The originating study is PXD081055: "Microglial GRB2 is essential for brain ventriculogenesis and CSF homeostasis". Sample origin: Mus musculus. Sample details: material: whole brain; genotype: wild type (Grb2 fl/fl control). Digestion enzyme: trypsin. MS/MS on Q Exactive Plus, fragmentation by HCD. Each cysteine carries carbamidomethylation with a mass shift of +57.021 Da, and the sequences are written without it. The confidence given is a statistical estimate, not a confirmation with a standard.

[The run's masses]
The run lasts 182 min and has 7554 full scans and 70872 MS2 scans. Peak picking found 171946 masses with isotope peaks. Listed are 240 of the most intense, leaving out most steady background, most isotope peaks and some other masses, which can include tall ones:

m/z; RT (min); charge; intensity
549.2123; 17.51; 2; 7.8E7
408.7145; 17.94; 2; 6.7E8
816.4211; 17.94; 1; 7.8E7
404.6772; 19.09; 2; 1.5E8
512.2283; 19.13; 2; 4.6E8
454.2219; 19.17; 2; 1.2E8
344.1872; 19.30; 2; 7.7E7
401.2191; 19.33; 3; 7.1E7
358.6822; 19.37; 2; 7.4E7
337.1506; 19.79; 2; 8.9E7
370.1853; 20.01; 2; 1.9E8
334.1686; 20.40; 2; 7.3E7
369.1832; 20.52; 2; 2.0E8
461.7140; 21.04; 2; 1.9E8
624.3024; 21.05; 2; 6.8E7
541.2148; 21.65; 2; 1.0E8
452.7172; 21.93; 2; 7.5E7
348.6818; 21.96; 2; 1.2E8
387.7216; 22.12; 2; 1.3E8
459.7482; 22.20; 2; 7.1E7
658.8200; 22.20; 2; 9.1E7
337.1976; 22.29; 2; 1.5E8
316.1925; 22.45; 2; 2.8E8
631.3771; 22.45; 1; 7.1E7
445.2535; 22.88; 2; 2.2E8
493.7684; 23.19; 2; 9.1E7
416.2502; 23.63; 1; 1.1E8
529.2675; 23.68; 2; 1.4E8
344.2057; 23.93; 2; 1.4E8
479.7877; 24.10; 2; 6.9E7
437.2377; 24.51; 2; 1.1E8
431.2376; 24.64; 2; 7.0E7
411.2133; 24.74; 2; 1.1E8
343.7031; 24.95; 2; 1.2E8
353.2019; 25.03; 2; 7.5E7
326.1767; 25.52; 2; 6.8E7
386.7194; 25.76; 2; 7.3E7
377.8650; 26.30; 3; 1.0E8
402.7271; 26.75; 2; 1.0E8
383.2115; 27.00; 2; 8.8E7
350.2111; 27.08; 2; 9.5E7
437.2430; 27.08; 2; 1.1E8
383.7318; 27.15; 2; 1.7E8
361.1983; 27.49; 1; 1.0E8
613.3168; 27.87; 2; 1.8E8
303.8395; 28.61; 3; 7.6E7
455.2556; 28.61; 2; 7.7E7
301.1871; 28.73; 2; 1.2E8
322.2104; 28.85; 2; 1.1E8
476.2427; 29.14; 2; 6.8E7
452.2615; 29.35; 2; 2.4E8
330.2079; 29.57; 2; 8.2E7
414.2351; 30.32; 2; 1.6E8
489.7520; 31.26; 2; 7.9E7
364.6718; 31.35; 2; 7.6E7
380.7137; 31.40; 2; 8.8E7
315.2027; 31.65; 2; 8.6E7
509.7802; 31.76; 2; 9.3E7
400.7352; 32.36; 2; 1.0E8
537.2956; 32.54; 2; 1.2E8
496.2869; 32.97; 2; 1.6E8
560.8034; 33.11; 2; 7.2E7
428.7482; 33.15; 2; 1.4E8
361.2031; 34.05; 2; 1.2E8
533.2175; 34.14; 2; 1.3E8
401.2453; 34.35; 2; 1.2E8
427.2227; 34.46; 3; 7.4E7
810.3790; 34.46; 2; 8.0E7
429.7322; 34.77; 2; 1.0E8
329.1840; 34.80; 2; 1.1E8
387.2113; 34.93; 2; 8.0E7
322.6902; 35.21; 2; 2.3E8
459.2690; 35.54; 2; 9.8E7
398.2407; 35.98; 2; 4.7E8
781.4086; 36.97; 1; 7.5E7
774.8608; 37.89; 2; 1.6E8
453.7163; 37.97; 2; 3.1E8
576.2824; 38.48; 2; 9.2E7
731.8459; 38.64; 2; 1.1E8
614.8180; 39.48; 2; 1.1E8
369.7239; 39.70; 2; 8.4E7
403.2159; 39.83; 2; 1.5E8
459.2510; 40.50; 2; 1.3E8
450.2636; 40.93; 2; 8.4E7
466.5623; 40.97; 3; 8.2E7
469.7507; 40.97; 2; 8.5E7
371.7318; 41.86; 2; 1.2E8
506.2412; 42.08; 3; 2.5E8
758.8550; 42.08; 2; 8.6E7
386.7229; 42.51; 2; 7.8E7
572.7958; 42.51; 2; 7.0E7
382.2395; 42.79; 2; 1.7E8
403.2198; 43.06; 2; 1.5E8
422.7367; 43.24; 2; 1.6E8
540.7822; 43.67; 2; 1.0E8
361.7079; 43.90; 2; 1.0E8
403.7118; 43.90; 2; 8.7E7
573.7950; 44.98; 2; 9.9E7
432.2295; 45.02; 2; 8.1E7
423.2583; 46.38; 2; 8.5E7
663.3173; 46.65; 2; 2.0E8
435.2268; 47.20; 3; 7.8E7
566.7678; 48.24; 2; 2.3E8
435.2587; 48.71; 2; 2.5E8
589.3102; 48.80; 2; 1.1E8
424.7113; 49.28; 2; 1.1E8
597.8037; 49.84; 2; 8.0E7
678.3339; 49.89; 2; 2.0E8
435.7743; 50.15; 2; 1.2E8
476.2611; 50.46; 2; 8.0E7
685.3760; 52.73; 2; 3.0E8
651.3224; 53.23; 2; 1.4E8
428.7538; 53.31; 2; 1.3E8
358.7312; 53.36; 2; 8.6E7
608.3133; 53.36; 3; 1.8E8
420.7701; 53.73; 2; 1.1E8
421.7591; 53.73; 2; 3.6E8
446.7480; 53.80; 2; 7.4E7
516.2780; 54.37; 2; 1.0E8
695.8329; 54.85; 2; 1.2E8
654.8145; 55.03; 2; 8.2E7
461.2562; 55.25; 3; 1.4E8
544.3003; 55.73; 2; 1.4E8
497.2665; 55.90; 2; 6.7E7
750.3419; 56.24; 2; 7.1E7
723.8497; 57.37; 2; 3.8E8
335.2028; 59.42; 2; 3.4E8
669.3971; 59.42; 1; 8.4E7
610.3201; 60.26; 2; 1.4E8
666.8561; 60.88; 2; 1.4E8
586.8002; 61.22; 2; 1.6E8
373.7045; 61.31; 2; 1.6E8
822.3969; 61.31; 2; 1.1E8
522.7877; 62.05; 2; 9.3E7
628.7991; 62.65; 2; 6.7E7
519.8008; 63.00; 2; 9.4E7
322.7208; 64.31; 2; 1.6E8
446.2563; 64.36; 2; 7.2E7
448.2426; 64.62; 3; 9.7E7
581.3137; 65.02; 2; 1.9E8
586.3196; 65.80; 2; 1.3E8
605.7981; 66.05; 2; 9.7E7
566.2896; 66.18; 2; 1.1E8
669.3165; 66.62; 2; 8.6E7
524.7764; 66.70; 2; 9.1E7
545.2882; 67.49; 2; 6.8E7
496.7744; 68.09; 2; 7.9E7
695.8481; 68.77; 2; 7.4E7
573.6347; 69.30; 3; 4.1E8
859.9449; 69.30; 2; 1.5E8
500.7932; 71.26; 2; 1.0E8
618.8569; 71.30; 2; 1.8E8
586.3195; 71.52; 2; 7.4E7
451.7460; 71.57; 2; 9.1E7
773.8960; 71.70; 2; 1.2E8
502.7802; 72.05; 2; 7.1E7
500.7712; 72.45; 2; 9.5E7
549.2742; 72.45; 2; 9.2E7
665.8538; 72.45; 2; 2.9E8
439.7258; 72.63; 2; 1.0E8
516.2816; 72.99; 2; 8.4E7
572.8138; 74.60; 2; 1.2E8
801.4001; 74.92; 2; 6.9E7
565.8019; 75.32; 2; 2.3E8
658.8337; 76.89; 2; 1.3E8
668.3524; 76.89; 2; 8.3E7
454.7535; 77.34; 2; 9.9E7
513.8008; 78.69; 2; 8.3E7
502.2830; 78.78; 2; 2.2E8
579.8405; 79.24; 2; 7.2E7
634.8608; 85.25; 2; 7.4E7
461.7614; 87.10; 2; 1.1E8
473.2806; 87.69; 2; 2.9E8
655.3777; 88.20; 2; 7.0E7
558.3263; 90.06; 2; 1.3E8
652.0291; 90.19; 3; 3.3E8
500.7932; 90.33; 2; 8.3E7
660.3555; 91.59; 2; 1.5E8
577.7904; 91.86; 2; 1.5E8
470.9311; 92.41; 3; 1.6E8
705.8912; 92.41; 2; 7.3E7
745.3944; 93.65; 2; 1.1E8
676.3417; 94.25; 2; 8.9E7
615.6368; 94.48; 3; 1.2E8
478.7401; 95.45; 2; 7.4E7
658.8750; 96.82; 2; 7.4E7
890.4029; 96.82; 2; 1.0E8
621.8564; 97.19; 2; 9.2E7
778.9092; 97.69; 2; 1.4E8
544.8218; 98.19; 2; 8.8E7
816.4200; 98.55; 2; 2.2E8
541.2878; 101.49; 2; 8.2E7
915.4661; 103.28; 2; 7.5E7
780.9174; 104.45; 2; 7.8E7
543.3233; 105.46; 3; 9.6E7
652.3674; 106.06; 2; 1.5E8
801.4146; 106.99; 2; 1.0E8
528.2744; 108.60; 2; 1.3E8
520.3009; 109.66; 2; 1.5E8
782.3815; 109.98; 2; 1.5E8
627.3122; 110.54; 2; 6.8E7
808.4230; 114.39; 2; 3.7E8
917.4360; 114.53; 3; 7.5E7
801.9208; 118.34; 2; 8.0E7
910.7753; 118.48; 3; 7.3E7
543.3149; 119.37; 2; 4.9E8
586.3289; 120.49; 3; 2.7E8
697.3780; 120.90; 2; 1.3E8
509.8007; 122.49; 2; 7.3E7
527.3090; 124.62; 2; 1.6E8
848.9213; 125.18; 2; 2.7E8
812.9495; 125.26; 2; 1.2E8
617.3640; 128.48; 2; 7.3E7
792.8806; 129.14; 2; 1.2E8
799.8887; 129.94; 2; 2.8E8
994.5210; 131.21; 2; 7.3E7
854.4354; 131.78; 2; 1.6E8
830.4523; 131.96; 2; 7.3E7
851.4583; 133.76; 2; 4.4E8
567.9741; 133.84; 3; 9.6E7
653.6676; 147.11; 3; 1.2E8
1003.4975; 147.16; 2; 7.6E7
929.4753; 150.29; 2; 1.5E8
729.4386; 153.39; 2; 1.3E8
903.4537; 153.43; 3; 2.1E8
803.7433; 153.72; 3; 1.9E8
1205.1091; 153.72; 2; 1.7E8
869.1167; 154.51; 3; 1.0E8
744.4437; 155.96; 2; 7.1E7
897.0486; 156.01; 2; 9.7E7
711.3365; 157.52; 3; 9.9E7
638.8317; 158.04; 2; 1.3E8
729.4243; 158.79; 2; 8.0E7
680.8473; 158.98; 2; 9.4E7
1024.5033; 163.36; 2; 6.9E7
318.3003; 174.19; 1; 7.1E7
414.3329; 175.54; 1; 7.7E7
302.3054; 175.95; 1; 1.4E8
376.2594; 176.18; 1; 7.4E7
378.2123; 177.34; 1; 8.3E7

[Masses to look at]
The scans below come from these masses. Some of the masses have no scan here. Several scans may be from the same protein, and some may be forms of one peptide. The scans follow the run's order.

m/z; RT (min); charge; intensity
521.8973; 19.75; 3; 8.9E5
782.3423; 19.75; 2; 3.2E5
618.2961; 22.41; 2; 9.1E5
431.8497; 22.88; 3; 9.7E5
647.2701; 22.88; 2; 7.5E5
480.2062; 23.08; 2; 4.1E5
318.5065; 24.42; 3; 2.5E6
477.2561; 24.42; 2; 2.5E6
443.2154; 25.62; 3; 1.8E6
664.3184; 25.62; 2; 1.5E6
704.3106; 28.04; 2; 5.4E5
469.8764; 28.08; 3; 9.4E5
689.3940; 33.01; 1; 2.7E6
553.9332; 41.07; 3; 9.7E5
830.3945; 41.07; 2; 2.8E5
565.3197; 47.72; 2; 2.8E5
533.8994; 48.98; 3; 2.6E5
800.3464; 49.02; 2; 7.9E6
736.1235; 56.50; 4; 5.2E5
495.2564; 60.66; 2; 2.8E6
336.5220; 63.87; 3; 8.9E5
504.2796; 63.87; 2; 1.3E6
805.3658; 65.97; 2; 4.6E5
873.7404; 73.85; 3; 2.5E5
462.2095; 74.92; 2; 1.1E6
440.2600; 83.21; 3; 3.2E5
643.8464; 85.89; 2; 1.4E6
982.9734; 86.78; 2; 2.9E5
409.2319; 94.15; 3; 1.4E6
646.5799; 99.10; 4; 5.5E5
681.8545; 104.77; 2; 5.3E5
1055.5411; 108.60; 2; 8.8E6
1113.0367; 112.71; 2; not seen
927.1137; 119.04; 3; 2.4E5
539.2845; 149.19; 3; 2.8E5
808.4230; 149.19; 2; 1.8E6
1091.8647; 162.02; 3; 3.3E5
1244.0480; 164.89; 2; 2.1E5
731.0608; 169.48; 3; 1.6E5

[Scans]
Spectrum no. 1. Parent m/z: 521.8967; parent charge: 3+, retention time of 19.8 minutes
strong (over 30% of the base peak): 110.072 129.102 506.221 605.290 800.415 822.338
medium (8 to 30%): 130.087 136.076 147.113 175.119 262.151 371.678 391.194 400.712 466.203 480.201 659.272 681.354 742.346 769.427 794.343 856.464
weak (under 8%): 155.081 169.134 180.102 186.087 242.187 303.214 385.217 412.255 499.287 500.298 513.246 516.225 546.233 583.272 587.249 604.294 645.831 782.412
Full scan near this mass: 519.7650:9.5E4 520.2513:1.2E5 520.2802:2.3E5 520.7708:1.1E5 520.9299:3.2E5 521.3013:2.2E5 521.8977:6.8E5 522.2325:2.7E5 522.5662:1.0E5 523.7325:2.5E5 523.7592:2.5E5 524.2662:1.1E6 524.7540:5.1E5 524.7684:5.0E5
Candidate sequences:
1. NRDEGSYHVDESR: 0.99
Protein: Neurexin-1 (Nrxn1, Q9CS84)
Peak identities: y1 +R (175.119); y2 +S (262.151); y3 +E (391.194); y4 +D (506.221); y5 +V (605.290); y6 +H (742.346); y6^2 (371.678); b6 (659.272); b7 +Y (822.338); b8^2 +H (480.201); b10^2 +VD (587.249); a7 (794.343); parent-NH3^3 (516.225); imm. H (110.072); imm. Y (136.076)

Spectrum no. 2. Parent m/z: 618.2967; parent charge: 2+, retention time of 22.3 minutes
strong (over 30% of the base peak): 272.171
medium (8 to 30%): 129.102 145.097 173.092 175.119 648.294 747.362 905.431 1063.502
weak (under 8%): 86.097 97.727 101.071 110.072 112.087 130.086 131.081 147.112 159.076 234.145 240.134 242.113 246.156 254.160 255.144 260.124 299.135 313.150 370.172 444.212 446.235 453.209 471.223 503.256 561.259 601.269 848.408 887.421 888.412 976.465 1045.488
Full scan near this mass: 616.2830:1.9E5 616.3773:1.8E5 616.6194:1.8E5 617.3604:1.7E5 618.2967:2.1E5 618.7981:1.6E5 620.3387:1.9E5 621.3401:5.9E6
Candidate sequences:
1. TASAGTVSDAEAR: 0.99
Protein: Ras association (RalGDS/AF-6) and pleckstrin homology domains 1 (Raph1, F2Z3U3)
Peak identities: y1 +R (175.119); y2 +A (246.156); y4 +AE (446.235); y5 +D (561.259); y6 +S (648.294); y7 +V (747.362); y8 +T (848.408); y9 +G (905.431); y10 +A (976.465); y11 +S (1063.502); b2 +TA (173.092); b3 +S (260.124); y9-H2O (887.421); y9-NH3 (888.412); y9-H2O^2 (444.212); y11-H2O (1045.488); b3-H2O (242.113); b4-H2O (313.150); b5-H2O (370.172); b6-H2O (471.223); a2 (145.097); int. AS-CO (131.081); int. AS (159.076); imm. R-NH3 (112.087)

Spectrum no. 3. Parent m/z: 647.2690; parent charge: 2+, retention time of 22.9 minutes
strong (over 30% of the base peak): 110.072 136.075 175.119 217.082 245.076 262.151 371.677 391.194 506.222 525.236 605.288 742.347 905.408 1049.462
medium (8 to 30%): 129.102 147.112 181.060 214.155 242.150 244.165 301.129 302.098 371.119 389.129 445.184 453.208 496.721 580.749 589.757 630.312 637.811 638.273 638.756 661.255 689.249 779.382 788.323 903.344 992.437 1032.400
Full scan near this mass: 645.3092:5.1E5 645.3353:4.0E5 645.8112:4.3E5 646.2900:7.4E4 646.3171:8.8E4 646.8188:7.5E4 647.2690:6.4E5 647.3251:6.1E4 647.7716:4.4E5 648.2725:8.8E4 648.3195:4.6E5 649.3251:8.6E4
Compared with scan 1, this peptide measures about 270.14 Da lighter. The peaks in common include scan 1's y1, y2, y3, y4, y5, y6 and y6^2. Moved by the same mass: that scan's b6 to 389.129 (b4 here).
Candidate sequences:
1. DEGSYHVDESR: 0.99
Protein: Neurexin-1 (Nrxn1, Q9CS84)
Peak identities: y1 +R (175.119); y2 +S (262.151); y3 +E (391.194); y4 +D (506.222); y5 +V (605.288); y6 +H (742.347); y6^2 (371.677); y7 +Y (905.408); y7^2 (453.208); y8 +S (992.437); y8^2 (496.721); y9 +G (1049.462); y9^2 (525.236); y10^2 +E (589.757); b2 +DE (245.076); b3 +G (302.098); b4 +S (389.129); b6 +YH (689.249); b7 +V (788.323); b8 +D (903.344); b9 +E (1032.400); y10-H2O^2 (580.749); b4-H2O (371.119); a2 (217.082); a6 (661.255); parent-H2O^2 (638.273); parent-NH3^2 (638.756); int. YH (301.129); int. GSYH (445.184); imm. H (110.072); imm. Y (136.075)

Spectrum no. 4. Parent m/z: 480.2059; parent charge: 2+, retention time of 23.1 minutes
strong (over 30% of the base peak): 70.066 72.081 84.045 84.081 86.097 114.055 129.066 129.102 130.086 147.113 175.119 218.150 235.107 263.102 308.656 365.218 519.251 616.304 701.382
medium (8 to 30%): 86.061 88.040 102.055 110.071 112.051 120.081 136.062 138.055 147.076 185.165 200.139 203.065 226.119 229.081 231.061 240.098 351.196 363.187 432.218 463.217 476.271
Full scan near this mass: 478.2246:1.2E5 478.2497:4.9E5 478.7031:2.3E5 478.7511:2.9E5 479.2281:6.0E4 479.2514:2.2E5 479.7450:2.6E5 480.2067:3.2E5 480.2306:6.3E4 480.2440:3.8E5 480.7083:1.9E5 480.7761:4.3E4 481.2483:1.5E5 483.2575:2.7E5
Candidate sequences:
1. [Acetyl]-ADDPSAADR: 0.99
Protein: Eukaryotic peptide chain release factor subunit 1 (Etf1, Q8BWY3)
Peak identities: y1 +R (175.119); y4 +AAD (432.218); y5 +S (519.251); y6 +P (616.304); y6^2 (308.656); b1 +[Acetyl]-A (114.055); b2 +D (229.081); a1 (86.061); imm. P (70.066); imm. D (88.040)

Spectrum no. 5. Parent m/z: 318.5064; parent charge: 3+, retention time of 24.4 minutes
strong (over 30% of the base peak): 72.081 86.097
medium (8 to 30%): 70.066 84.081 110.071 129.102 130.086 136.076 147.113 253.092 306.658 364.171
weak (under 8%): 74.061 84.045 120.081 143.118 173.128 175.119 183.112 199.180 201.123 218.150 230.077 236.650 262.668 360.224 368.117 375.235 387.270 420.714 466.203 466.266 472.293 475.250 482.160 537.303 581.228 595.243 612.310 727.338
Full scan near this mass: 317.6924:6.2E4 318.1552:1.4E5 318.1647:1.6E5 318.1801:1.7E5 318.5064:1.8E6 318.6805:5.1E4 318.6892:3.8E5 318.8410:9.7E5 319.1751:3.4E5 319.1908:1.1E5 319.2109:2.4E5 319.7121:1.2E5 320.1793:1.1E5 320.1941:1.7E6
Candidate sequences:
1. LLDHDNVK: 0.99
Protein: Ganglioside-induced differentiation-associated protein 1 (Gdap1, O88741)
Peak identities: y1 +K (147.113); y1^2 (74.061); y3 +NV (360.224); y4 +D (475.250); y5 +H (612.310); y5^2 (306.658); y6 +D (727.338); y6^2 (364.171); y7^2 +L (420.714); y1-H2O (129.102); y1-NH3 (130.086); a2 (199.180); int. DN (230.077); int. DH (253.092); int. DHD (368.117); int. HDNV (466.203); int. DHDN (482.160); imm. V (72.081); imm. K-NH3 (84.081); imm. L/I (86.097); imm. H (110.071)

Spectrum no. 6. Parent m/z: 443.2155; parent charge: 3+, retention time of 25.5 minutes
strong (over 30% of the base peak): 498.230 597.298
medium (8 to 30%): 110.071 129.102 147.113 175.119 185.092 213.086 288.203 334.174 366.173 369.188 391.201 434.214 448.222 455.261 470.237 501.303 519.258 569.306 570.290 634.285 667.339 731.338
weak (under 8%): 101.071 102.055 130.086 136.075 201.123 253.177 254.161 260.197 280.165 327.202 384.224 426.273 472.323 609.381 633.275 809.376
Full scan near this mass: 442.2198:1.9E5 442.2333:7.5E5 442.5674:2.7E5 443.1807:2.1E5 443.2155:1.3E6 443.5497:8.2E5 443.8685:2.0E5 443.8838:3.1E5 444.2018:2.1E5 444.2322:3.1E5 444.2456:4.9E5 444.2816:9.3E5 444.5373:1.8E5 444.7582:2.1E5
Candidate sequences:
1. RPDEVPDAGPM[Oxidation]K: 0.99
Protein: Isoform 3 of Neuroplastin (Nptn, P97300-3)
Peak identities: y1 +K (147.113); y3 +PM[Oxidation] (391.201); y4 +G (448.222); y5 +A (519.258); y6 +D (634.285); y7 +P (731.338); y7^2 (366.173); b2 +RP (254.161); b3 +D (369.188); b4 +E (498.230); b5 +V (597.298); b7 +PD (809.376); y1-H2O (129.102); y1-NH3 (130.086); y3-CH4SO (327.202); y4-CH4SO (384.224); y5-CH4SO (455.261); y6-CH4SO (570.290); y7-CH4SO (667.339); y7-CH4SO^2 (334.174); a4 (470.237); a5 (569.306); int. PD-CO (185.092); int. PD (213.086); imm. E (102.055)

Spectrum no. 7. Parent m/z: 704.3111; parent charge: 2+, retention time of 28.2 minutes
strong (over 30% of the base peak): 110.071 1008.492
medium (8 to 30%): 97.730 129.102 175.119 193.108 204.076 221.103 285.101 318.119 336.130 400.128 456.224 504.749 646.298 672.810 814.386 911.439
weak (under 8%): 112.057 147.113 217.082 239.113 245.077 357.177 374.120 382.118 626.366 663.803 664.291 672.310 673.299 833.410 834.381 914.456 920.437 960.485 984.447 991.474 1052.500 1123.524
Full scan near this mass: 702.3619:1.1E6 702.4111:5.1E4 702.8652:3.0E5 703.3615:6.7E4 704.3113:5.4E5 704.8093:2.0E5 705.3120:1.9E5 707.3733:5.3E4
Candidate sequences:
1. HM[Oxidation]DPPPAPMQDR: 0.99
Protein: Microtubule-associated protein 1B (Map1b, P14873)
Peak identities: y1 +R (175.119); y5 (646.298); y7 +PA (814.386); y8 +P (911.439); y8^2 (456.224); y9 +P (1008.492); y9^2 (504.749); y10 +D (1123.524); b2 +HM[Oxidation] (285.101); b3 +D (400.128); y9-NH3 (991.474); b2-CH4SO (221.103); b3-CH4SO (336.130); b3-H2O (382.118); parent-CH4SO^2 (672.310); imm. H (110.071); parent-CH4SO^2 isotope (672.810)

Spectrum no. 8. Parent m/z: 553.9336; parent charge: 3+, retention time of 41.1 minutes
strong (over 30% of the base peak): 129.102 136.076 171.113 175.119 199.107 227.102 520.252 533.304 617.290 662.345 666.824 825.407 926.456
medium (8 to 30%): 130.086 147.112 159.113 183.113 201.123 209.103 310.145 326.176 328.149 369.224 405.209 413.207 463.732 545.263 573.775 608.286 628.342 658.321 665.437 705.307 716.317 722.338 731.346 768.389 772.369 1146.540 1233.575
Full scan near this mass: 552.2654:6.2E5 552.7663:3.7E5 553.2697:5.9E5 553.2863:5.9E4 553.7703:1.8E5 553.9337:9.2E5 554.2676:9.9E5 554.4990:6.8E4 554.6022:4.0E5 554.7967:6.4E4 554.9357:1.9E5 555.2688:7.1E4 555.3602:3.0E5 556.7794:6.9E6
Candidate sequences:
1. TPEVSGYTYEKTER: 0.99
Protein: Microtubule-associated protein 1B (Map1b, P14873)
Peak identities: y1 +R (175.119); y3 +TE (405.209); y4 +K (533.304); y5 +E (662.345); y6 +Y (825.407); y6^2 (413.207); y7 +T (926.456); y7^2 (463.732); y8^2 +Y (545.263); y9 +G (1146.540); y9^2 (573.775); y10 +S (1233.575); y10^2 (617.290); y11^2 +V (666.824); y12^2 +E (731.346); y13^3 +P (520.252); b2 +TP (199.107); b3 +E (328.149); y10-H2O^2 (608.286); y12-H2O^2 (722.338); b7-H2O (716.317); a2 (171.113); int. PE (227.102); imm. Y (136.076)

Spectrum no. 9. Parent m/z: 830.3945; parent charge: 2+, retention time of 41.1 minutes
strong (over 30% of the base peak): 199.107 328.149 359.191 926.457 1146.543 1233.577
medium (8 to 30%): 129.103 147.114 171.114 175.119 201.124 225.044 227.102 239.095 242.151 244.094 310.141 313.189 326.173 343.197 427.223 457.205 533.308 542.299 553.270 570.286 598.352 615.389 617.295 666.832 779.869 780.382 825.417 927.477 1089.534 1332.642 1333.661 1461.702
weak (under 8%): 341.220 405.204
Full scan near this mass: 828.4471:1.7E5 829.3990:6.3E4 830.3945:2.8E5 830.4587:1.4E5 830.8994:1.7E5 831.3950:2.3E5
The same neutral mass as scan 8, in a different charge state and at about the same time. The peaks in common include that scan's y3, y4, y6, y7, y9, y10, y10^2 and y11^2.
Candidate sequences:
1. TPEVSGYTYEKTER: 0.99
Protein: Microtubule-associated protein 1B (Map1b, P14873)
Peak identities: y1 +R (175.119); y3 +TE (405.204); y4 +K (533.308); y6 +YE (825.417); y7 +T (926.457); y8 +Y (1089.534); y9 +G (1146.543); y10 +S (1233.577); y10^2 (617.295); y11 +V (1332.642); y11^2 (666.832); y12 +E (1461.702); y13^2 +P (779.869); b2 +TP (199.107); b3 +E (328.149); b4 +V (427.223); b3-H2O (310.141); b6-H2O (553.270); a2 (171.114); int. PE (227.102); int. PEV (326.173); int. EKT (359.191)

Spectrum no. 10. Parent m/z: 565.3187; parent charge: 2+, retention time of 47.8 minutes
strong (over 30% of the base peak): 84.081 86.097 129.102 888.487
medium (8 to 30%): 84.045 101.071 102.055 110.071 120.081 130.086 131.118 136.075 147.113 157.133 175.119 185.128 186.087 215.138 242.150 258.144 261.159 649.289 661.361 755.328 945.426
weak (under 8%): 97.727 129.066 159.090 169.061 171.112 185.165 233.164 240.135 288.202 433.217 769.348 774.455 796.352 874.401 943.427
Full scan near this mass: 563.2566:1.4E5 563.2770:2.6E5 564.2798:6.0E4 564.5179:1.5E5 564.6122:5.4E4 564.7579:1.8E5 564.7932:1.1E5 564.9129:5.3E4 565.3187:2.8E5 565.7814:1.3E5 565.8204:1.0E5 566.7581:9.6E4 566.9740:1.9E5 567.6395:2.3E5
Candidate sequences:
1. IQNLNASTIR: 0.99
Protein: F-box/WD repeat-containing protein 5 (Fbxw5, Q9QXW2)
Peak identities: y1 +R (175.119); y2 +I (288.202); y6 (661.361); y8 +NL (888.487); b2 +IQ (242.150); imm. Q-NH3 (84.045); imm. L/I (86.097); imm. Q (101.071)

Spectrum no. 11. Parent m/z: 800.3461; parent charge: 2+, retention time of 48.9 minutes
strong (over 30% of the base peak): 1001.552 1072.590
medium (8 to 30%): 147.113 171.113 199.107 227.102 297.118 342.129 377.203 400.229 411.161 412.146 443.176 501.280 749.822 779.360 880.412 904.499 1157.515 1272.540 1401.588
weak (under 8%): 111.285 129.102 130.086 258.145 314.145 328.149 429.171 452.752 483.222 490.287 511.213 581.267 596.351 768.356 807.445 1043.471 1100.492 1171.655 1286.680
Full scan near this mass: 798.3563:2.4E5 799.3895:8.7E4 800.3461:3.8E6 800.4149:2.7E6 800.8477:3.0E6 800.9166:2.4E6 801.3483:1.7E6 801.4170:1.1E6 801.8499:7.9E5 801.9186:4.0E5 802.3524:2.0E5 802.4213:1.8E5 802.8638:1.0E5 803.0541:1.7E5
Candidate sequences:
1. TPEDGGYTCEITEK: 0.99
Protein: Microtubule-associated protein 1B (Map1b, P14873)
Peak identities: y1 +K (147.113); y3 +TE (377.203); y4 +I (490.287); y6 +CE (779.360); y7 +T (880.412); y8 +Y (1043.471); y9 +G (1100.492); y10 +G (1157.515); y11 +D (1272.540); y12 +E (1401.588); y13^2 +P (749.822); b2 +TP (199.107); b3 +E (328.149); b4 +D (443.176); y1-H2O (129.102); y1-NH3 (130.086); y2-H2O (258.145); a2 (171.113); int. PE (227.102); int. PED (342.129)
Looks chimeric with: QGQDVAPPPNPVPQR [z=2] - b3 (314.145); y3 (400.229); b4 (429.171); y5 (596.351); y7 (807.445); y8 (904.499); y9 (1001.552); y10 (1072.590); y11 (1171.655); y12 (1286.680)

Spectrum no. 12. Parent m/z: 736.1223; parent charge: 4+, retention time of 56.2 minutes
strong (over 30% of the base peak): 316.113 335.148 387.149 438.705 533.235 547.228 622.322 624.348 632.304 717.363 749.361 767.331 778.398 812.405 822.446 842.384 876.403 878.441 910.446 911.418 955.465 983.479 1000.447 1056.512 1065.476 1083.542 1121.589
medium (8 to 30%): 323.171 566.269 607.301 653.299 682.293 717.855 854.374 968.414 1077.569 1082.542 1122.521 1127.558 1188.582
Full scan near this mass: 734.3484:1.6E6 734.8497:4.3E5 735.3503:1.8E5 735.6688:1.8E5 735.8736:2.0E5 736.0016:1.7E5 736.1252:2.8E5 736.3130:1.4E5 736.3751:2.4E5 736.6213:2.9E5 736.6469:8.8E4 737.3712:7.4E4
Candidate sequences:
1. RPTTPAPTPTTPPQPPDPSKPPPGPM[Oxidation]QH via the M+1 peak: 0.90
Peak identities: y6 (682.293); y8 +PP (876.403); y8^2 (438.705); y11 +PSK (1188.582); y14^2 +PPD (749.361); y17^2 +PPQ (910.446); y17^3 (607.301); b6 (624.348); b8 +PT (822.446); b11 +PTT (1121.589); y8-CH4SO (812.405); y14-CH4SO^2 (717.363); y17-CH4SO^2 (878.441); int. PPQ (323.171); int. PTTPPQ (622.322); int. PPQPPD (632.304)

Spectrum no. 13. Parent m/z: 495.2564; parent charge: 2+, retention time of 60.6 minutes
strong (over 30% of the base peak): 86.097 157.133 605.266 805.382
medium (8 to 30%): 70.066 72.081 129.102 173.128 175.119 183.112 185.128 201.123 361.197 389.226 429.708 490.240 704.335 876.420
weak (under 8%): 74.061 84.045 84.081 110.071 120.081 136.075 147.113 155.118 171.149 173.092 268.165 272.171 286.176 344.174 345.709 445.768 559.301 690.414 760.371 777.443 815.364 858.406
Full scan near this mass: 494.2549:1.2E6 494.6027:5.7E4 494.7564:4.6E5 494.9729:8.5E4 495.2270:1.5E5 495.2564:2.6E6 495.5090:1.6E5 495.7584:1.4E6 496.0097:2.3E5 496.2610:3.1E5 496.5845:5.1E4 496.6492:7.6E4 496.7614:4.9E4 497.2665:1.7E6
Candidate sequences:
1. LATVDEWR: 0.99
Protein: N-acylneuraminate cytidylyltransferase (Cmas, Q99KK2)
Peak identities: y1 +R (175.119); y2 +W (361.197); y3 +E (490.240); y4 +D (605.266); y5 +V (704.335); y6 +T (805.382); y7 +A (876.420); b2 +LA (185.128); b3 +T (286.176); y2-NH3 (344.174); y7-H2O (858.406); y7-H2O^2 (429.708); b3-H2O (268.165); a2 (157.133); int. AT (173.092); int. TV-CO (173.128); int. TV-H2O (183.112); int. TV (201.123); imm. V (72.081); imm. T (74.061); imm. E-H2O (84.045); imm. L/I (86.097)

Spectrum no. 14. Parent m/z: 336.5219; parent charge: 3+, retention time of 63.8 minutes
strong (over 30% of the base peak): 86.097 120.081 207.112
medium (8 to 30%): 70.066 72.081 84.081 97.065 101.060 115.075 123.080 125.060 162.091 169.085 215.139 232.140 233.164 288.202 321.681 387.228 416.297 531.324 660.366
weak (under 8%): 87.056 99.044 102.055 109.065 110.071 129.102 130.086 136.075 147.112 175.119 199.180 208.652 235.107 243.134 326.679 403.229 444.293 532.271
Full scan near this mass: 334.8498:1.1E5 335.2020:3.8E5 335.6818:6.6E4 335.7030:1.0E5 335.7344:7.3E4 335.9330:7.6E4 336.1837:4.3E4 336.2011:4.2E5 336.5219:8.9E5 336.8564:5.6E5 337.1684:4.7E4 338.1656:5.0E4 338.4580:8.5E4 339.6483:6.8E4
Candidate sequences:
1. SFLEDIRK: 0.99
Protein: 6-phosphogluconate dehydrogenase, decarboxylating (Pgd, Q9DCD0)
Peak identities: y1 +K (147.112); y3 +IR (416.297); y3^2 (208.652); y4 +D (531.324); y5 +E (660.366); y6^2 +L (387.228); b2 +SF (235.107); y1-H2O (129.102); y1-NH3 (130.086); y5-H2O^2 (321.681); a2 (207.112); int. LE-CO (215.139); int. LE (243.134); imm. K-NH3 (84.081); imm. L/I (86.097); imm. E (102.055); imm. F (120.081)

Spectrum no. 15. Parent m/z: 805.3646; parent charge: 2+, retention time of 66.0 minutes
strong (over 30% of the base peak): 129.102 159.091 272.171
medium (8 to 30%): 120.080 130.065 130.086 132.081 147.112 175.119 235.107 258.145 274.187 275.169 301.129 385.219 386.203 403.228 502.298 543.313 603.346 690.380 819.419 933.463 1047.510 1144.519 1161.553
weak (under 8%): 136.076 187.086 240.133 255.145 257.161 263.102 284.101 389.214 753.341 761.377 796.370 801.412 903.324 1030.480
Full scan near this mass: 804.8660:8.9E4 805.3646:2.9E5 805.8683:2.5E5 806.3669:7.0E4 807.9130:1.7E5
Candidate sequences:
1. DFWNNNESTVQQK: 0.99
Protein: Synaptotagmin-7 (Syt7, A0A498WGM0)
Peak identities: y1 +K (147.112); y2 +Q (275.169); y3 +Q (403.228); y4 +V (502.298); y5 +T (603.346); y6 +S (690.380); y7 +E (819.419); y8 +N (933.463); y9 +N (1047.510); y10 +N (1161.553); b2 +DF (263.102); y1-H2O (129.102); y1-NH3 (130.086); y2-H2O (257.161); y2-NH3 (258.145); y3-H2O (385.219); y3-NH3 (386.203); y7-H2O (801.412); y9-NH3 (1030.480); y10-NH3 (1144.519); b7-NH3 (903.324); a2 (235.107); parent-H2O^2 (796.370); int. WN (301.129); imm. F (120.080); imm. W (159.091)

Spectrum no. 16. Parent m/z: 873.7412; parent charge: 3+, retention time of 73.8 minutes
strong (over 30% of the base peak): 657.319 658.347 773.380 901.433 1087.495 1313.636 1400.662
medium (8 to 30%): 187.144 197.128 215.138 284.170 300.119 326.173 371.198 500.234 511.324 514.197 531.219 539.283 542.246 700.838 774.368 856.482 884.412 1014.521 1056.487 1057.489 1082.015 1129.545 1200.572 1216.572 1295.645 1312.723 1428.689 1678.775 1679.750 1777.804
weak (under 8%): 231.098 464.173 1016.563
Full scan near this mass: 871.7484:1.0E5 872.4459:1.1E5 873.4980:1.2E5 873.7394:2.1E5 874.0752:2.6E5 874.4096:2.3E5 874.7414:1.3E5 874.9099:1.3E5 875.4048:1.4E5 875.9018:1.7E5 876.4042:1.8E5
Candidate sequences:
1. ITENGPTEVDYSPSDIQDSSLSHK: 0.99
Protein: Microtubule-associated protein 1B (Map1b, P14873)
Peak identities: y2 +HK (284.170); y3 +S (371.198); y6 +SSL (658.347); y7 +D (773.380); y8 +Q (901.433); y9 +I (1014.521); y10 +D (1129.545); y11 +S (1216.572); y12 +P (1313.636); y12^2 (657.319); y13 +S (1400.662); y13^2 (700.838); y15 +DY (1678.775); y16 +V (1777.804); b2 +IT (215.138); b10 (1056.487); y8-NH3 (884.412); y12-H2O (1295.645); b2-H2O (197.128); b3-H2O (326.173); a2 (187.144); int. TE (231.098); int. PSD (300.119); int. PTEVD (542.246)

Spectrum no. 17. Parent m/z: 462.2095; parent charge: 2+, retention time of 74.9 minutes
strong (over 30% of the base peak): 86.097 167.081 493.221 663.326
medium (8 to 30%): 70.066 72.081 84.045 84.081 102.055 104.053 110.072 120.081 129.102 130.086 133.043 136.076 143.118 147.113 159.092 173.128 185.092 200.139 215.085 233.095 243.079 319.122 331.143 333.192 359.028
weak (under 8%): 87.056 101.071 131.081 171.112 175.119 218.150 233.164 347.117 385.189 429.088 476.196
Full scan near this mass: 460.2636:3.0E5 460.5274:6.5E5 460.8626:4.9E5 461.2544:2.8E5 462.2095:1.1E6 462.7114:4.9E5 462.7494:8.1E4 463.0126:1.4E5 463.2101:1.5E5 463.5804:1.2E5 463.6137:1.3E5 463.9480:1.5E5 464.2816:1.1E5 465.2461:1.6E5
Candidate sequences:
1. EMGLCWK: 0.99
Protein: N-acylneuraminate cytidylyltransferase (Cmas, Q99KK2)
Peak identities: y1 +K (147.113); y2 +W (333.192); y3 +C (493.221); y5 +GL (663.326); y1-H2O (129.102); y1-NH3 (130.086); y3-NH3 (476.196); b2-H2O (243.079); a1 (102.055); a2 (233.095); int. GL-CO (143.118); int. GL (171.112); int. CW-CO (319.122); int. GLC (331.143); int. CW (347.117); imm. E-H2O (84.045); imm. K-NH3 (84.081); imm. L/I (86.097); imm. M (104.053); imm. C(cam) (133.043); imm. W (159.092)

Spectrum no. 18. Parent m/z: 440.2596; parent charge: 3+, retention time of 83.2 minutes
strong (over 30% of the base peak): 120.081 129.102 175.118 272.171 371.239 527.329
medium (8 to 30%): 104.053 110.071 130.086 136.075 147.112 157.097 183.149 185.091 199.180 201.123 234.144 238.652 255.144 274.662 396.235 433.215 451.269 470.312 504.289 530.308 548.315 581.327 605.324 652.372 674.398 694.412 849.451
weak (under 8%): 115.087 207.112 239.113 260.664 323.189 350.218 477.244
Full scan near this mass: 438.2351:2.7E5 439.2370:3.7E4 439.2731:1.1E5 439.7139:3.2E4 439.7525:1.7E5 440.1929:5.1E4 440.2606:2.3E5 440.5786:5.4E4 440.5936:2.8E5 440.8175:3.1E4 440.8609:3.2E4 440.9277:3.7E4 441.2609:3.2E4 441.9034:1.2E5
Candidate sequences:
1. VLHTPPFGVVPR: 0.99
Protein: Isoform 5 of BCL11 transcription factor A (Bcl11a, Q9QYE3-13) (or a close relative)
Peak identities: y1 +R (175.118); y2 +P (272.171); y3 +V (371.239); y4 +V (470.312); y5 +G (527.329); y6 +F (674.398); b3 +VLH (350.218); b4 +T (451.269); b5 +P (548.315); b5^2 (274.662); b6^2 +P (323.189); b8 +FG (849.451); y2-NH3 (255.144); b5-H2O (530.308); int. GV-CO (129.102); int. GV (157.097); int. HT (239.113); int. HTPP (433.215); imm. H (110.071); imm. F (120.081)

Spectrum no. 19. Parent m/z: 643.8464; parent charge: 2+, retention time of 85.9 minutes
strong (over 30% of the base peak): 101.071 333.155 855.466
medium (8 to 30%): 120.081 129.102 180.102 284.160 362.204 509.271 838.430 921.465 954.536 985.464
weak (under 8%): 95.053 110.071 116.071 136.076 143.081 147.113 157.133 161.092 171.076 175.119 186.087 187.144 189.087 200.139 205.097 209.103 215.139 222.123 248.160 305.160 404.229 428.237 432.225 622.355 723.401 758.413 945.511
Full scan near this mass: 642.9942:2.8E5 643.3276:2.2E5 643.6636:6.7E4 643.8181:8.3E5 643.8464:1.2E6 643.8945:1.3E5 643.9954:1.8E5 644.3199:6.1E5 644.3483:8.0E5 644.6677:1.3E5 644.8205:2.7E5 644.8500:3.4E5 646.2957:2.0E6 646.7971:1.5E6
Candidate sequences:
1. FGQVPDQLGGLR: 0.90
Protein: Guanine nucleotide-exchange factor SEC12 (Preb, Q9WUQ2)
Peak identities: y1 +R (175.119); y7 (758.413); y8 +P (855.466); y8^2 (428.237); y9 +V (954.536); b2 +FG (205.097); b3 +Q (333.155); b4 +V (432.225); a3 (305.160); a4 (404.229); int. GQ (186.087); imm. Q (101.071); imm. F (120.081)
Looks chimeric with: STLM[Oxidation]DTLFNTK [z=2] - y1 (147.113); b2 (189.087); y2 (248.160); y3 (362.204); y4 (509.271); y5 (622.355); y6 (723.401); y7 (838.430); y8 (985.464)

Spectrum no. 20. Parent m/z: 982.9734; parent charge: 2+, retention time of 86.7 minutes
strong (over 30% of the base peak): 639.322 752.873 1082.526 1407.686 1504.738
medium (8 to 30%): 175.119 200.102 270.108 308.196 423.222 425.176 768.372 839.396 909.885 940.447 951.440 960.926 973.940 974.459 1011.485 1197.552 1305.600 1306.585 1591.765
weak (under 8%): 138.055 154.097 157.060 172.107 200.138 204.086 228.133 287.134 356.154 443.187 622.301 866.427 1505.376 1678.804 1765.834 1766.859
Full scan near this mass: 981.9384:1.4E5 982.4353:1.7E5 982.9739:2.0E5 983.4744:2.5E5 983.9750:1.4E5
Candidate sequences:
1. QASSSPPIDAATAEPYGFR: 0.99
Protein: Microtubule-associated protein 1B (Map1b, P14873)
Peak identities: y1 +R (175.119); y5 (639.322); y6 +E (768.372); y7 +A (839.396); y8 +T (940.447); y9 +A (1011.485); y10 +A (1082.526); y13 +PID (1407.686); y14 +P (1504.738); y14^2 (752.873); y15 +S (1591.765); y16 +S (1678.804); y17 +S (1765.834); b2 +QA (200.102); b3 +S (287.134); y5-NH3 (622.301); b3-NH3 (270.108); b4-H2O (356.154); b5-H2O (443.187); a2 (172.107); parent-NH3^2 (974.459); int. PPI (308.196); int. PPID (423.222)

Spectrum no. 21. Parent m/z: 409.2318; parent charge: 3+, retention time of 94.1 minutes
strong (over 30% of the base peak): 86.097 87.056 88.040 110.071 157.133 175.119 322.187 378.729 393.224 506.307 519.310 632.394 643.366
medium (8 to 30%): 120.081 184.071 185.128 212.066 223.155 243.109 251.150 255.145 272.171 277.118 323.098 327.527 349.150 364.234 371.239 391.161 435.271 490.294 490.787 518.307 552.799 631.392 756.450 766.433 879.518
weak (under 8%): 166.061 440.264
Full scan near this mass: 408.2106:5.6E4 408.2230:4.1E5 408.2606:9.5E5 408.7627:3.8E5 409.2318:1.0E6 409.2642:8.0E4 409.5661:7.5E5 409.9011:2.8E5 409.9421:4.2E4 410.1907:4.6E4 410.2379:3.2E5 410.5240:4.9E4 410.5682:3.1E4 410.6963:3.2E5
Candidate sequences:
1. NNQLLHLAFR: 0.99
Protein: Protein rogdi homolog (Rogdi, Q3TDK6)
Peak identities: y1 +R (175.119); y2 +F (322.187); y3 +A (393.224); y4 +L (506.307); y5 +H (643.366); y6 +L (756.450); y6^2 (378.729); y7^2 +L (435.271); y8-NH3^2 (490.787); b2-NH3 (212.066); a1 (87.056); int. LA-CO (157.133); int. LA (185.128); int. LH-CO (223.155); int. NQ (243.109); int. LH (251.150); int. LLH (364.234); imm. L/I (86.097); imm. H (110.071); imm. F (120.081)

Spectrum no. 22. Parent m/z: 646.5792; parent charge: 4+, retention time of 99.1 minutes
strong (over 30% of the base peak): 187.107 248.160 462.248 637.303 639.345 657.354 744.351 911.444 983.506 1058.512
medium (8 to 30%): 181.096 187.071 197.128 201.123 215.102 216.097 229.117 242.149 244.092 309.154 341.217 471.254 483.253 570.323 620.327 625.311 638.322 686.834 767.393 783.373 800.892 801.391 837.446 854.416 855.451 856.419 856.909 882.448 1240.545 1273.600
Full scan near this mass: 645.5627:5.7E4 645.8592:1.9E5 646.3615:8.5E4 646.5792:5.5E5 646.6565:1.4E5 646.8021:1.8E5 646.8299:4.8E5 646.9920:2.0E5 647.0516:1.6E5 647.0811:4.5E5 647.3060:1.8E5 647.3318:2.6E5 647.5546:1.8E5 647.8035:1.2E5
Candidate sequences:
1. KLGGDVSPTQIDVSQFGSFKEDTK: 0.99
Protein: Microtubule-associated protein 1B (Map1b, P14873)
Peak identities: y2 +TK (248.160); y5 +KED (620.327); y6 +F (767.393); y7 +S (854.416); y8 +G (911.444); y9 +F (1058.512); y11 +SQ (1273.600); y11^2 (637.303); y12^2 +V (686.834); y13^2 +D (744.351); y14^2 +I (800.892); b5 (471.254); b6 +V (570.323); b7 +S (657.354); b9 +PT (855.451); b10 +Q (983.506); b7-H2O (639.345); b9-H2O (837.446); b10-H2O^2 (483.253); int. VS (187.107); int. ID-CO (201.123); int. DV (215.102); int. SQ (216.097); int. ID (229.117); int. QI (242.149); y14^2 isotope (801.391)

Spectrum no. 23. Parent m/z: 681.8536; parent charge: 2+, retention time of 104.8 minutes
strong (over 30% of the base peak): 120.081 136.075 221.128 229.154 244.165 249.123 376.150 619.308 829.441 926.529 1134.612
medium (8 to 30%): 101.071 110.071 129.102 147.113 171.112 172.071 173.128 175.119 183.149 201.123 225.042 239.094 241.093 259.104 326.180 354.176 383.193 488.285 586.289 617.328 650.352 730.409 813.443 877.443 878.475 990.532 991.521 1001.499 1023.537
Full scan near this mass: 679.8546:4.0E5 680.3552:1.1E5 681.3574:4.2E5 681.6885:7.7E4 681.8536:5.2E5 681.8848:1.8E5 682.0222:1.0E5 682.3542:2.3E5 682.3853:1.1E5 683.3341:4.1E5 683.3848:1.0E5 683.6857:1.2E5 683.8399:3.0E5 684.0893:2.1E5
Candidate sequences:
1. TFLGDPIPYDPK: 0.90
Protein: DGAT1/2-independent enzyme synthesizing storage lipids (Tmem68, Q9D850)
Peak identities: y1 +K (147.113); y2 +P (244.165); y5 +PYD (619.308); y7 +PI (829.441); y9 +GD (1001.499); b2 +TF (249.123); y1-H2O (129.102); a2 (221.128); int. PYD (376.150); int. LGDP (383.193); int. PIPYD (586.289); imm. F (120.081); imm. Y (136.075)
Looks chimeric with: GNSIIM[Oxidation]LEALER [z=2] - b2 (172.071); y1 (175.119); b3 (259.104); y4 (488.285); y5 (617.328); y6 (730.409); y7 (877.443); y8 (990.532)

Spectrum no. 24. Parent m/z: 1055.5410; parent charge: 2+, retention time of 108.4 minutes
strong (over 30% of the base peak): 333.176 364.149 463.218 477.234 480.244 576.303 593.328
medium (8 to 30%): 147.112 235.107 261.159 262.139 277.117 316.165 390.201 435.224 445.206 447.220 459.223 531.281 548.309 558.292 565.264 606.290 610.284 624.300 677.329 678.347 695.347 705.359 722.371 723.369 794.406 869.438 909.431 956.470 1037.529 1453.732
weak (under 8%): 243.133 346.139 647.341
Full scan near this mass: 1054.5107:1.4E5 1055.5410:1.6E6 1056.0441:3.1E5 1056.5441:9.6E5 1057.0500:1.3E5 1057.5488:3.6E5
Candidate sequences:
1. KLGGDVSPTQIDVSQFGSFK: 0.60
2. something unlisted: 0.40
Protein: Microtubule-associated protein 1B (Map1b, P14873), if the peptide is right
Peak identities: y1 +K (147.112); y13 (1453.732); y6-H2O (695.347); b13-NH3^2 (647.341)

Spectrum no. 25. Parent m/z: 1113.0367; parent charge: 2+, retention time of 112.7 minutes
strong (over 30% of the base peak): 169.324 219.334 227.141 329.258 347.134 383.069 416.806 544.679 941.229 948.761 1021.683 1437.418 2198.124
Candidate sequences: no peptide assigned

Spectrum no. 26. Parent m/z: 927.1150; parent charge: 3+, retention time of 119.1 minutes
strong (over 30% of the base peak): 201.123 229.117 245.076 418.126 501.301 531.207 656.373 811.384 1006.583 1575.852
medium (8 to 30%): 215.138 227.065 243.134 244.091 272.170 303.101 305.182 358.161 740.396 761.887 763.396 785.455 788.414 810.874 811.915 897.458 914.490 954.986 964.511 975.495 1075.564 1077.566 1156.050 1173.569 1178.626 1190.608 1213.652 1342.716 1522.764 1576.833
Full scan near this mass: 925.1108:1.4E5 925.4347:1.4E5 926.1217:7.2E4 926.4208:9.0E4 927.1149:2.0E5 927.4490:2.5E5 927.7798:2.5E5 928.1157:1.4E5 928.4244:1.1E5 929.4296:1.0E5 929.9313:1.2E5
Candidate sequences:
1. DIIEDEDGVAM[Oxidation]PHQWLEGNLPVSAK: 0.90
Protein: Diacylglycerol kinase eta (Dgkh, D3YXJ0)
Peak identities: y3 +SAK (305.182); y5 +PV (501.301); y8 +GNL (785.455); y9 +E (914.490); y11 +WL (1213.652); y14^2 +PHQ (788.414); y16^2 +AM[Oxidation] (897.458); y18^2 +GV (975.495); b2 +DI (229.117); a2 (201.123); int. IED (358.161)

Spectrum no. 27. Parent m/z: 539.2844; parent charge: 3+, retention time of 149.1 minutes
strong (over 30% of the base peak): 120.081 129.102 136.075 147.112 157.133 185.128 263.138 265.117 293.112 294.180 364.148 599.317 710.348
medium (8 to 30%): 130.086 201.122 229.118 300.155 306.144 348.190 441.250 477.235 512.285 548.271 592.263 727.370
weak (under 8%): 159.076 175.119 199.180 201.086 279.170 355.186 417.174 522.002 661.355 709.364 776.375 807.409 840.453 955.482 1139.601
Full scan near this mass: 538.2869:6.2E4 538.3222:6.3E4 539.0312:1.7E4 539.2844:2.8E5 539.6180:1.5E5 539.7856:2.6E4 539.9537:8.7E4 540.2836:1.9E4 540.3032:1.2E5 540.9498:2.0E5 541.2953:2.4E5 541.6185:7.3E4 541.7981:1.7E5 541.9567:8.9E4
Candidate sequences:
1. ALYEALDLQSAFFK: 0.99
Protein: Farnesyl pyrophosphate synthase (Fdps, Q920E5)
Peak identities: y1 +K (147.112); y2 +F (294.180); y3 +F (441.250); y4 +A (512.285); y5 +S (599.317); y6 +Q (727.370); y7 +L (840.453); y8 +D (955.482); y10 +AL (1139.601); b2 +AL (185.128); b3 +Y (348.190); b4 +E (477.235); b5 +A (548.271); b6 +L (661.355); b7 +D (776.375); y1-H2O (129.102); y1-NH3 (130.086); y6-H2O (709.364); y6-NH3 (710.348); y6-H2O^2 (355.186); a2 (157.133); int. SA (159.076); int. EA (201.086); int. LD-CO (201.122); int. LD (229.118); int. YE-CO (265.117); int. YE (293.112); int. ALD (300.155); int. SAF (306.144); int. YEA (364.148); imm. F (120.081); imm. Y (136.075)

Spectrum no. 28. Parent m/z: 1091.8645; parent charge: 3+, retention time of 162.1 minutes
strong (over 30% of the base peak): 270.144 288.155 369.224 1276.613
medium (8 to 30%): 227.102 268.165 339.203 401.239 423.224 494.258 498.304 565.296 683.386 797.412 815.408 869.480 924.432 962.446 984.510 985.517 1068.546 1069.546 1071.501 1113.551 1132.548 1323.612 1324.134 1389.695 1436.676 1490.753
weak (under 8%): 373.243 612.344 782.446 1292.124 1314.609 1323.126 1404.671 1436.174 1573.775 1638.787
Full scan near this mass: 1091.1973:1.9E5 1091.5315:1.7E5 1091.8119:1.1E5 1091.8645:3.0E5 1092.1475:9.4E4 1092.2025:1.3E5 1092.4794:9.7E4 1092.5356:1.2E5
Candidate sequences:
1. SSLLPEPVAATEEFYM[Oxidation]TIYEDSVANHLTK via the M+2 peak: 0.90
Protein: Diacylglycerol kinase eta (Dgkh, D3YXJ0)
Peak identities: y4 (498.304); y5 +N (612.344); y6 +A (683.386); y7 +V (782.446); y8 +S (869.480); y9 +D (984.510); y10 +E (1113.551); y11 +Y (1276.613); y12 +I (1389.695); y13 +T (1490.753); y23^2 (1323.126); y25^2 +PE (1436.174); b3 +SSL (288.155); b4 +L (401.239); y14-CH4SO (1573.775); y23-NH3^2 (1314.609); b3-H2O (270.144); a4 (373.243); int. PE (227.102); int. PVA (268.165); int. PVAA (339.203); int. PEPV (423.224); int. PEPVA (494.258); int. PEPVAA (565.296); y9 isotope (985.517); y25^2 isotope (1436.676)

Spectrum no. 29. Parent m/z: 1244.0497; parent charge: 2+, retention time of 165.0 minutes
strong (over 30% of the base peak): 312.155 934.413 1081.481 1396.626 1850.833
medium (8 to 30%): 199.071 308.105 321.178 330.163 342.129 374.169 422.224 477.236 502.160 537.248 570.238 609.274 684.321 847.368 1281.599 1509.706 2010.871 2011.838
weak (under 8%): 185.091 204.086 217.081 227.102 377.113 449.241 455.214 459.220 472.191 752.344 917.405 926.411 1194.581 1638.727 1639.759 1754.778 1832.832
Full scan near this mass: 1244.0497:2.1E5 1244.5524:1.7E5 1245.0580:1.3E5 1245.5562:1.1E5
Candidate sequences:
1. ESLFCPDELDSLFSYFDTSSK: 0.99
Protein: Arf-GAP with coiled-coil, ANK repeat and PH domain-containing protein (Acap2, A0A338P6P6)
Peak identities: y3 +SSK (321.178); y4 +T (422.224); y5 +D (537.248); y6 +F (684.321); y7 +Y (847.368); y8 +S (934.413); y9 +F (1081.481); y10 +L (1194.581); y11 +S (1281.599); y12 +D (1396.626); y13 +L (1509.706); y14 +E (1638.727); y16 +PD (1850.833); y17 +C (2010.871); b2 +ES (217.081); b3 +L (330.163); b4 +F (477.236); y8-NH3 (917.405); y16-H2O (1832.832); b2-H2O (199.071); b3-H2O (312.155); b4-H2O (459.220); a4 (449.241); int. FC (308.105); int. PDE (342.129); int. PDEL (455.214); int. CPDE (502.160); int. PDELD (570.238)

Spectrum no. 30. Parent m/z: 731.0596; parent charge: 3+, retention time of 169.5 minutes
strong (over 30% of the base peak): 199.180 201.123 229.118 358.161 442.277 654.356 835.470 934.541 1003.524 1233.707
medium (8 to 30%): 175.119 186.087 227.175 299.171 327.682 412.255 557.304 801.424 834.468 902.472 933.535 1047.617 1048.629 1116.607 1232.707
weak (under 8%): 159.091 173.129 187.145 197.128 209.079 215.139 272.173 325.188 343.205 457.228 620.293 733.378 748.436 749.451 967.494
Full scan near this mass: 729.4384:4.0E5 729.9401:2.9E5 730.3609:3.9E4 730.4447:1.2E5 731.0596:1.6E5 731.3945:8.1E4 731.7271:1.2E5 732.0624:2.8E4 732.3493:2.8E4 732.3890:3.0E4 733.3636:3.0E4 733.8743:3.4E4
Candidate sequences:
1. DLEVYLQTLLTTFPDVAPR: 0.99
Protein: Nischarin (Nisch, Q80TM9)
Peak identities: y1 +R (175.119); y2 +P (272.173); y3 +A (343.205); y4 +V (442.277); y5 +D (557.304); y6 +P (654.356); y6^2 (327.682); y7 +F (801.424); y8 +T (902.472); y9 +T (1003.524); y10 +L (1116.607); b2 +DL (229.118); b3 +E (358.161); b4 +V (457.228); b5 +Y (620.293); b6 +L (733.378); a2 (201.123); int. TL-CO (187.145); int. TL-H2O (197.128); int. LL-CO (199.180); int. TL (215.139); int. LL (227.175)

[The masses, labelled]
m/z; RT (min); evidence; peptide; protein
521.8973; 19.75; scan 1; NRDEGSYHVDESR; Nrxn1
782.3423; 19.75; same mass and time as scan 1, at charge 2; NRDEGSYHVDESR; Nrxn1
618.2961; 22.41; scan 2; TASAGTVSDAEAR; Raph1
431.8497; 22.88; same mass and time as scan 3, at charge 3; DEGSYHVDESR; Nrxn1
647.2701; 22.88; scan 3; DEGSYHVDESR; Nrxn1
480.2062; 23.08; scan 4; [Acetyl]-ADDPSAADR; Etf1
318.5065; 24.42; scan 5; LLDHDNVK; Gdap1
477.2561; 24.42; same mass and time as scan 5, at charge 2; LLDHDNVK; Gdap1
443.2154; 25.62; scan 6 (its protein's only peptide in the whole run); RPDEVPDAGPM[Oxidation]K; Nptn (rests on one peptide)
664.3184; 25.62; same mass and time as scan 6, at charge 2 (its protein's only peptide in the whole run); RPDEVPDAGPM[Oxidation]K; Nptn (rests on one peptide)
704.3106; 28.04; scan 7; HM[Oxidation]DPPPAPMQDR; Map1b
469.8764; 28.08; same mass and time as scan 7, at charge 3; HM[Oxidation]DPPPAPMQDR; Map1b
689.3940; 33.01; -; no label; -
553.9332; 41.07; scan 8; TPEVSGYTYEKTER; Map1b
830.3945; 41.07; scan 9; TPEVSGYTYEKTER; Map1b
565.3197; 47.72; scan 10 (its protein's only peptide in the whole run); IQNLNASTIR; Fbxw5 (rests on one peptide)
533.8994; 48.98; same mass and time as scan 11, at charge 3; TPEDGGYTCEITEK; Map1b
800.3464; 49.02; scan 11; TPEDGGYTCEITEK; Map1b
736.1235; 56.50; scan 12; RPTTPAPTPTTPPQPPDPSKPPPGPM[Oxidation]QH via the M+1 peak; -
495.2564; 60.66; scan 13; LATVDEWR; Cmas
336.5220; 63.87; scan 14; SFLEDIRK; Pgd
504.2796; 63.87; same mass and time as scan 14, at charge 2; SFLEDIRK; Pgd
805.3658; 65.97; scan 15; DFWNNNESTVQQK; Syt7
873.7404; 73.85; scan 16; ITENGPTEVDYSPSDIQDSSLSHK; Map1b
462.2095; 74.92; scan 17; EMGLCWK; Cmas
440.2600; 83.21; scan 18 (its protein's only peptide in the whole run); VLHTPPFGVVPR; Bcl11a (or a close relative) (rests on one peptide)
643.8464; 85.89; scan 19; FGQVPDQLGGLR; Preb
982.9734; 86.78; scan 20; QASSSPPIDAATAEPYGFR; Map1b
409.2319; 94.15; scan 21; NNQLLHLAFR; Rogdi
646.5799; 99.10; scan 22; KLGGDVSPTQIDVSQFGSFKEDTK; Map1b
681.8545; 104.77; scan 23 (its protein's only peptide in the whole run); TFLGDPIPYDPK; Tmem68 (rests on one peptide)
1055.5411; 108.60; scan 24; KLGGDVSPTQIDVSQFGSFK (uncertain); Map1b, if the peptide is right
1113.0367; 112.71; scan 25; no label; -
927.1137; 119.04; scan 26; DIIEDEDGVAM[Oxidation]PHQWLEGNLPVSAK; Dgkh
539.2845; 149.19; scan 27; ALYEALDLQSAFFK; Fdps
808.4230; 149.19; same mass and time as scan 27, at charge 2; ALYEALDLQSAFFK; Fdps
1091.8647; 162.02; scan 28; SSLLPEPVAATEEFYM[Oxidation]TIYEDSVANHLTK via the M+2 peak; Dgkh
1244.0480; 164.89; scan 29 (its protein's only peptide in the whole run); ESLFCPDELDSLFSYFDTSSK; Acap2 (rests on one peptide)
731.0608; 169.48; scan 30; DLEVYLQTLLTTFPDVAPR; Nisch

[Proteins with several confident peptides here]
- Scans 1 and 3: 2 peptides of Neurexin-1 (Nrxn1, Q9CS84). These scans cover residues 1464-1476 of its 1514 residues.
- Scans 7, 8, 9, 11, 16, 20 and 22: 6 peptides of Microtubule-associated protein 1B (Map1b, P14873). These scans cover residues 1491-1514, 1675-1698, 1811-1829, 1928-1941, 1962-1975 and 2193-2204 of its 2464 residues. Scan 24 may belong here too.
- Scans 13 and 17: 2 peptides of N-acylneuraminate cytidylyltransferase (Cmas, Q99KK2). These scans cover residues 349-356 and 358-364 of its 432 residues.
- Scans 26 and 28: 2 peptides of Diacylglycerol kinase eta (Dgkh, D3YXJ0). These scans cover residues 233-257 and 467-495 of its 1211 residues.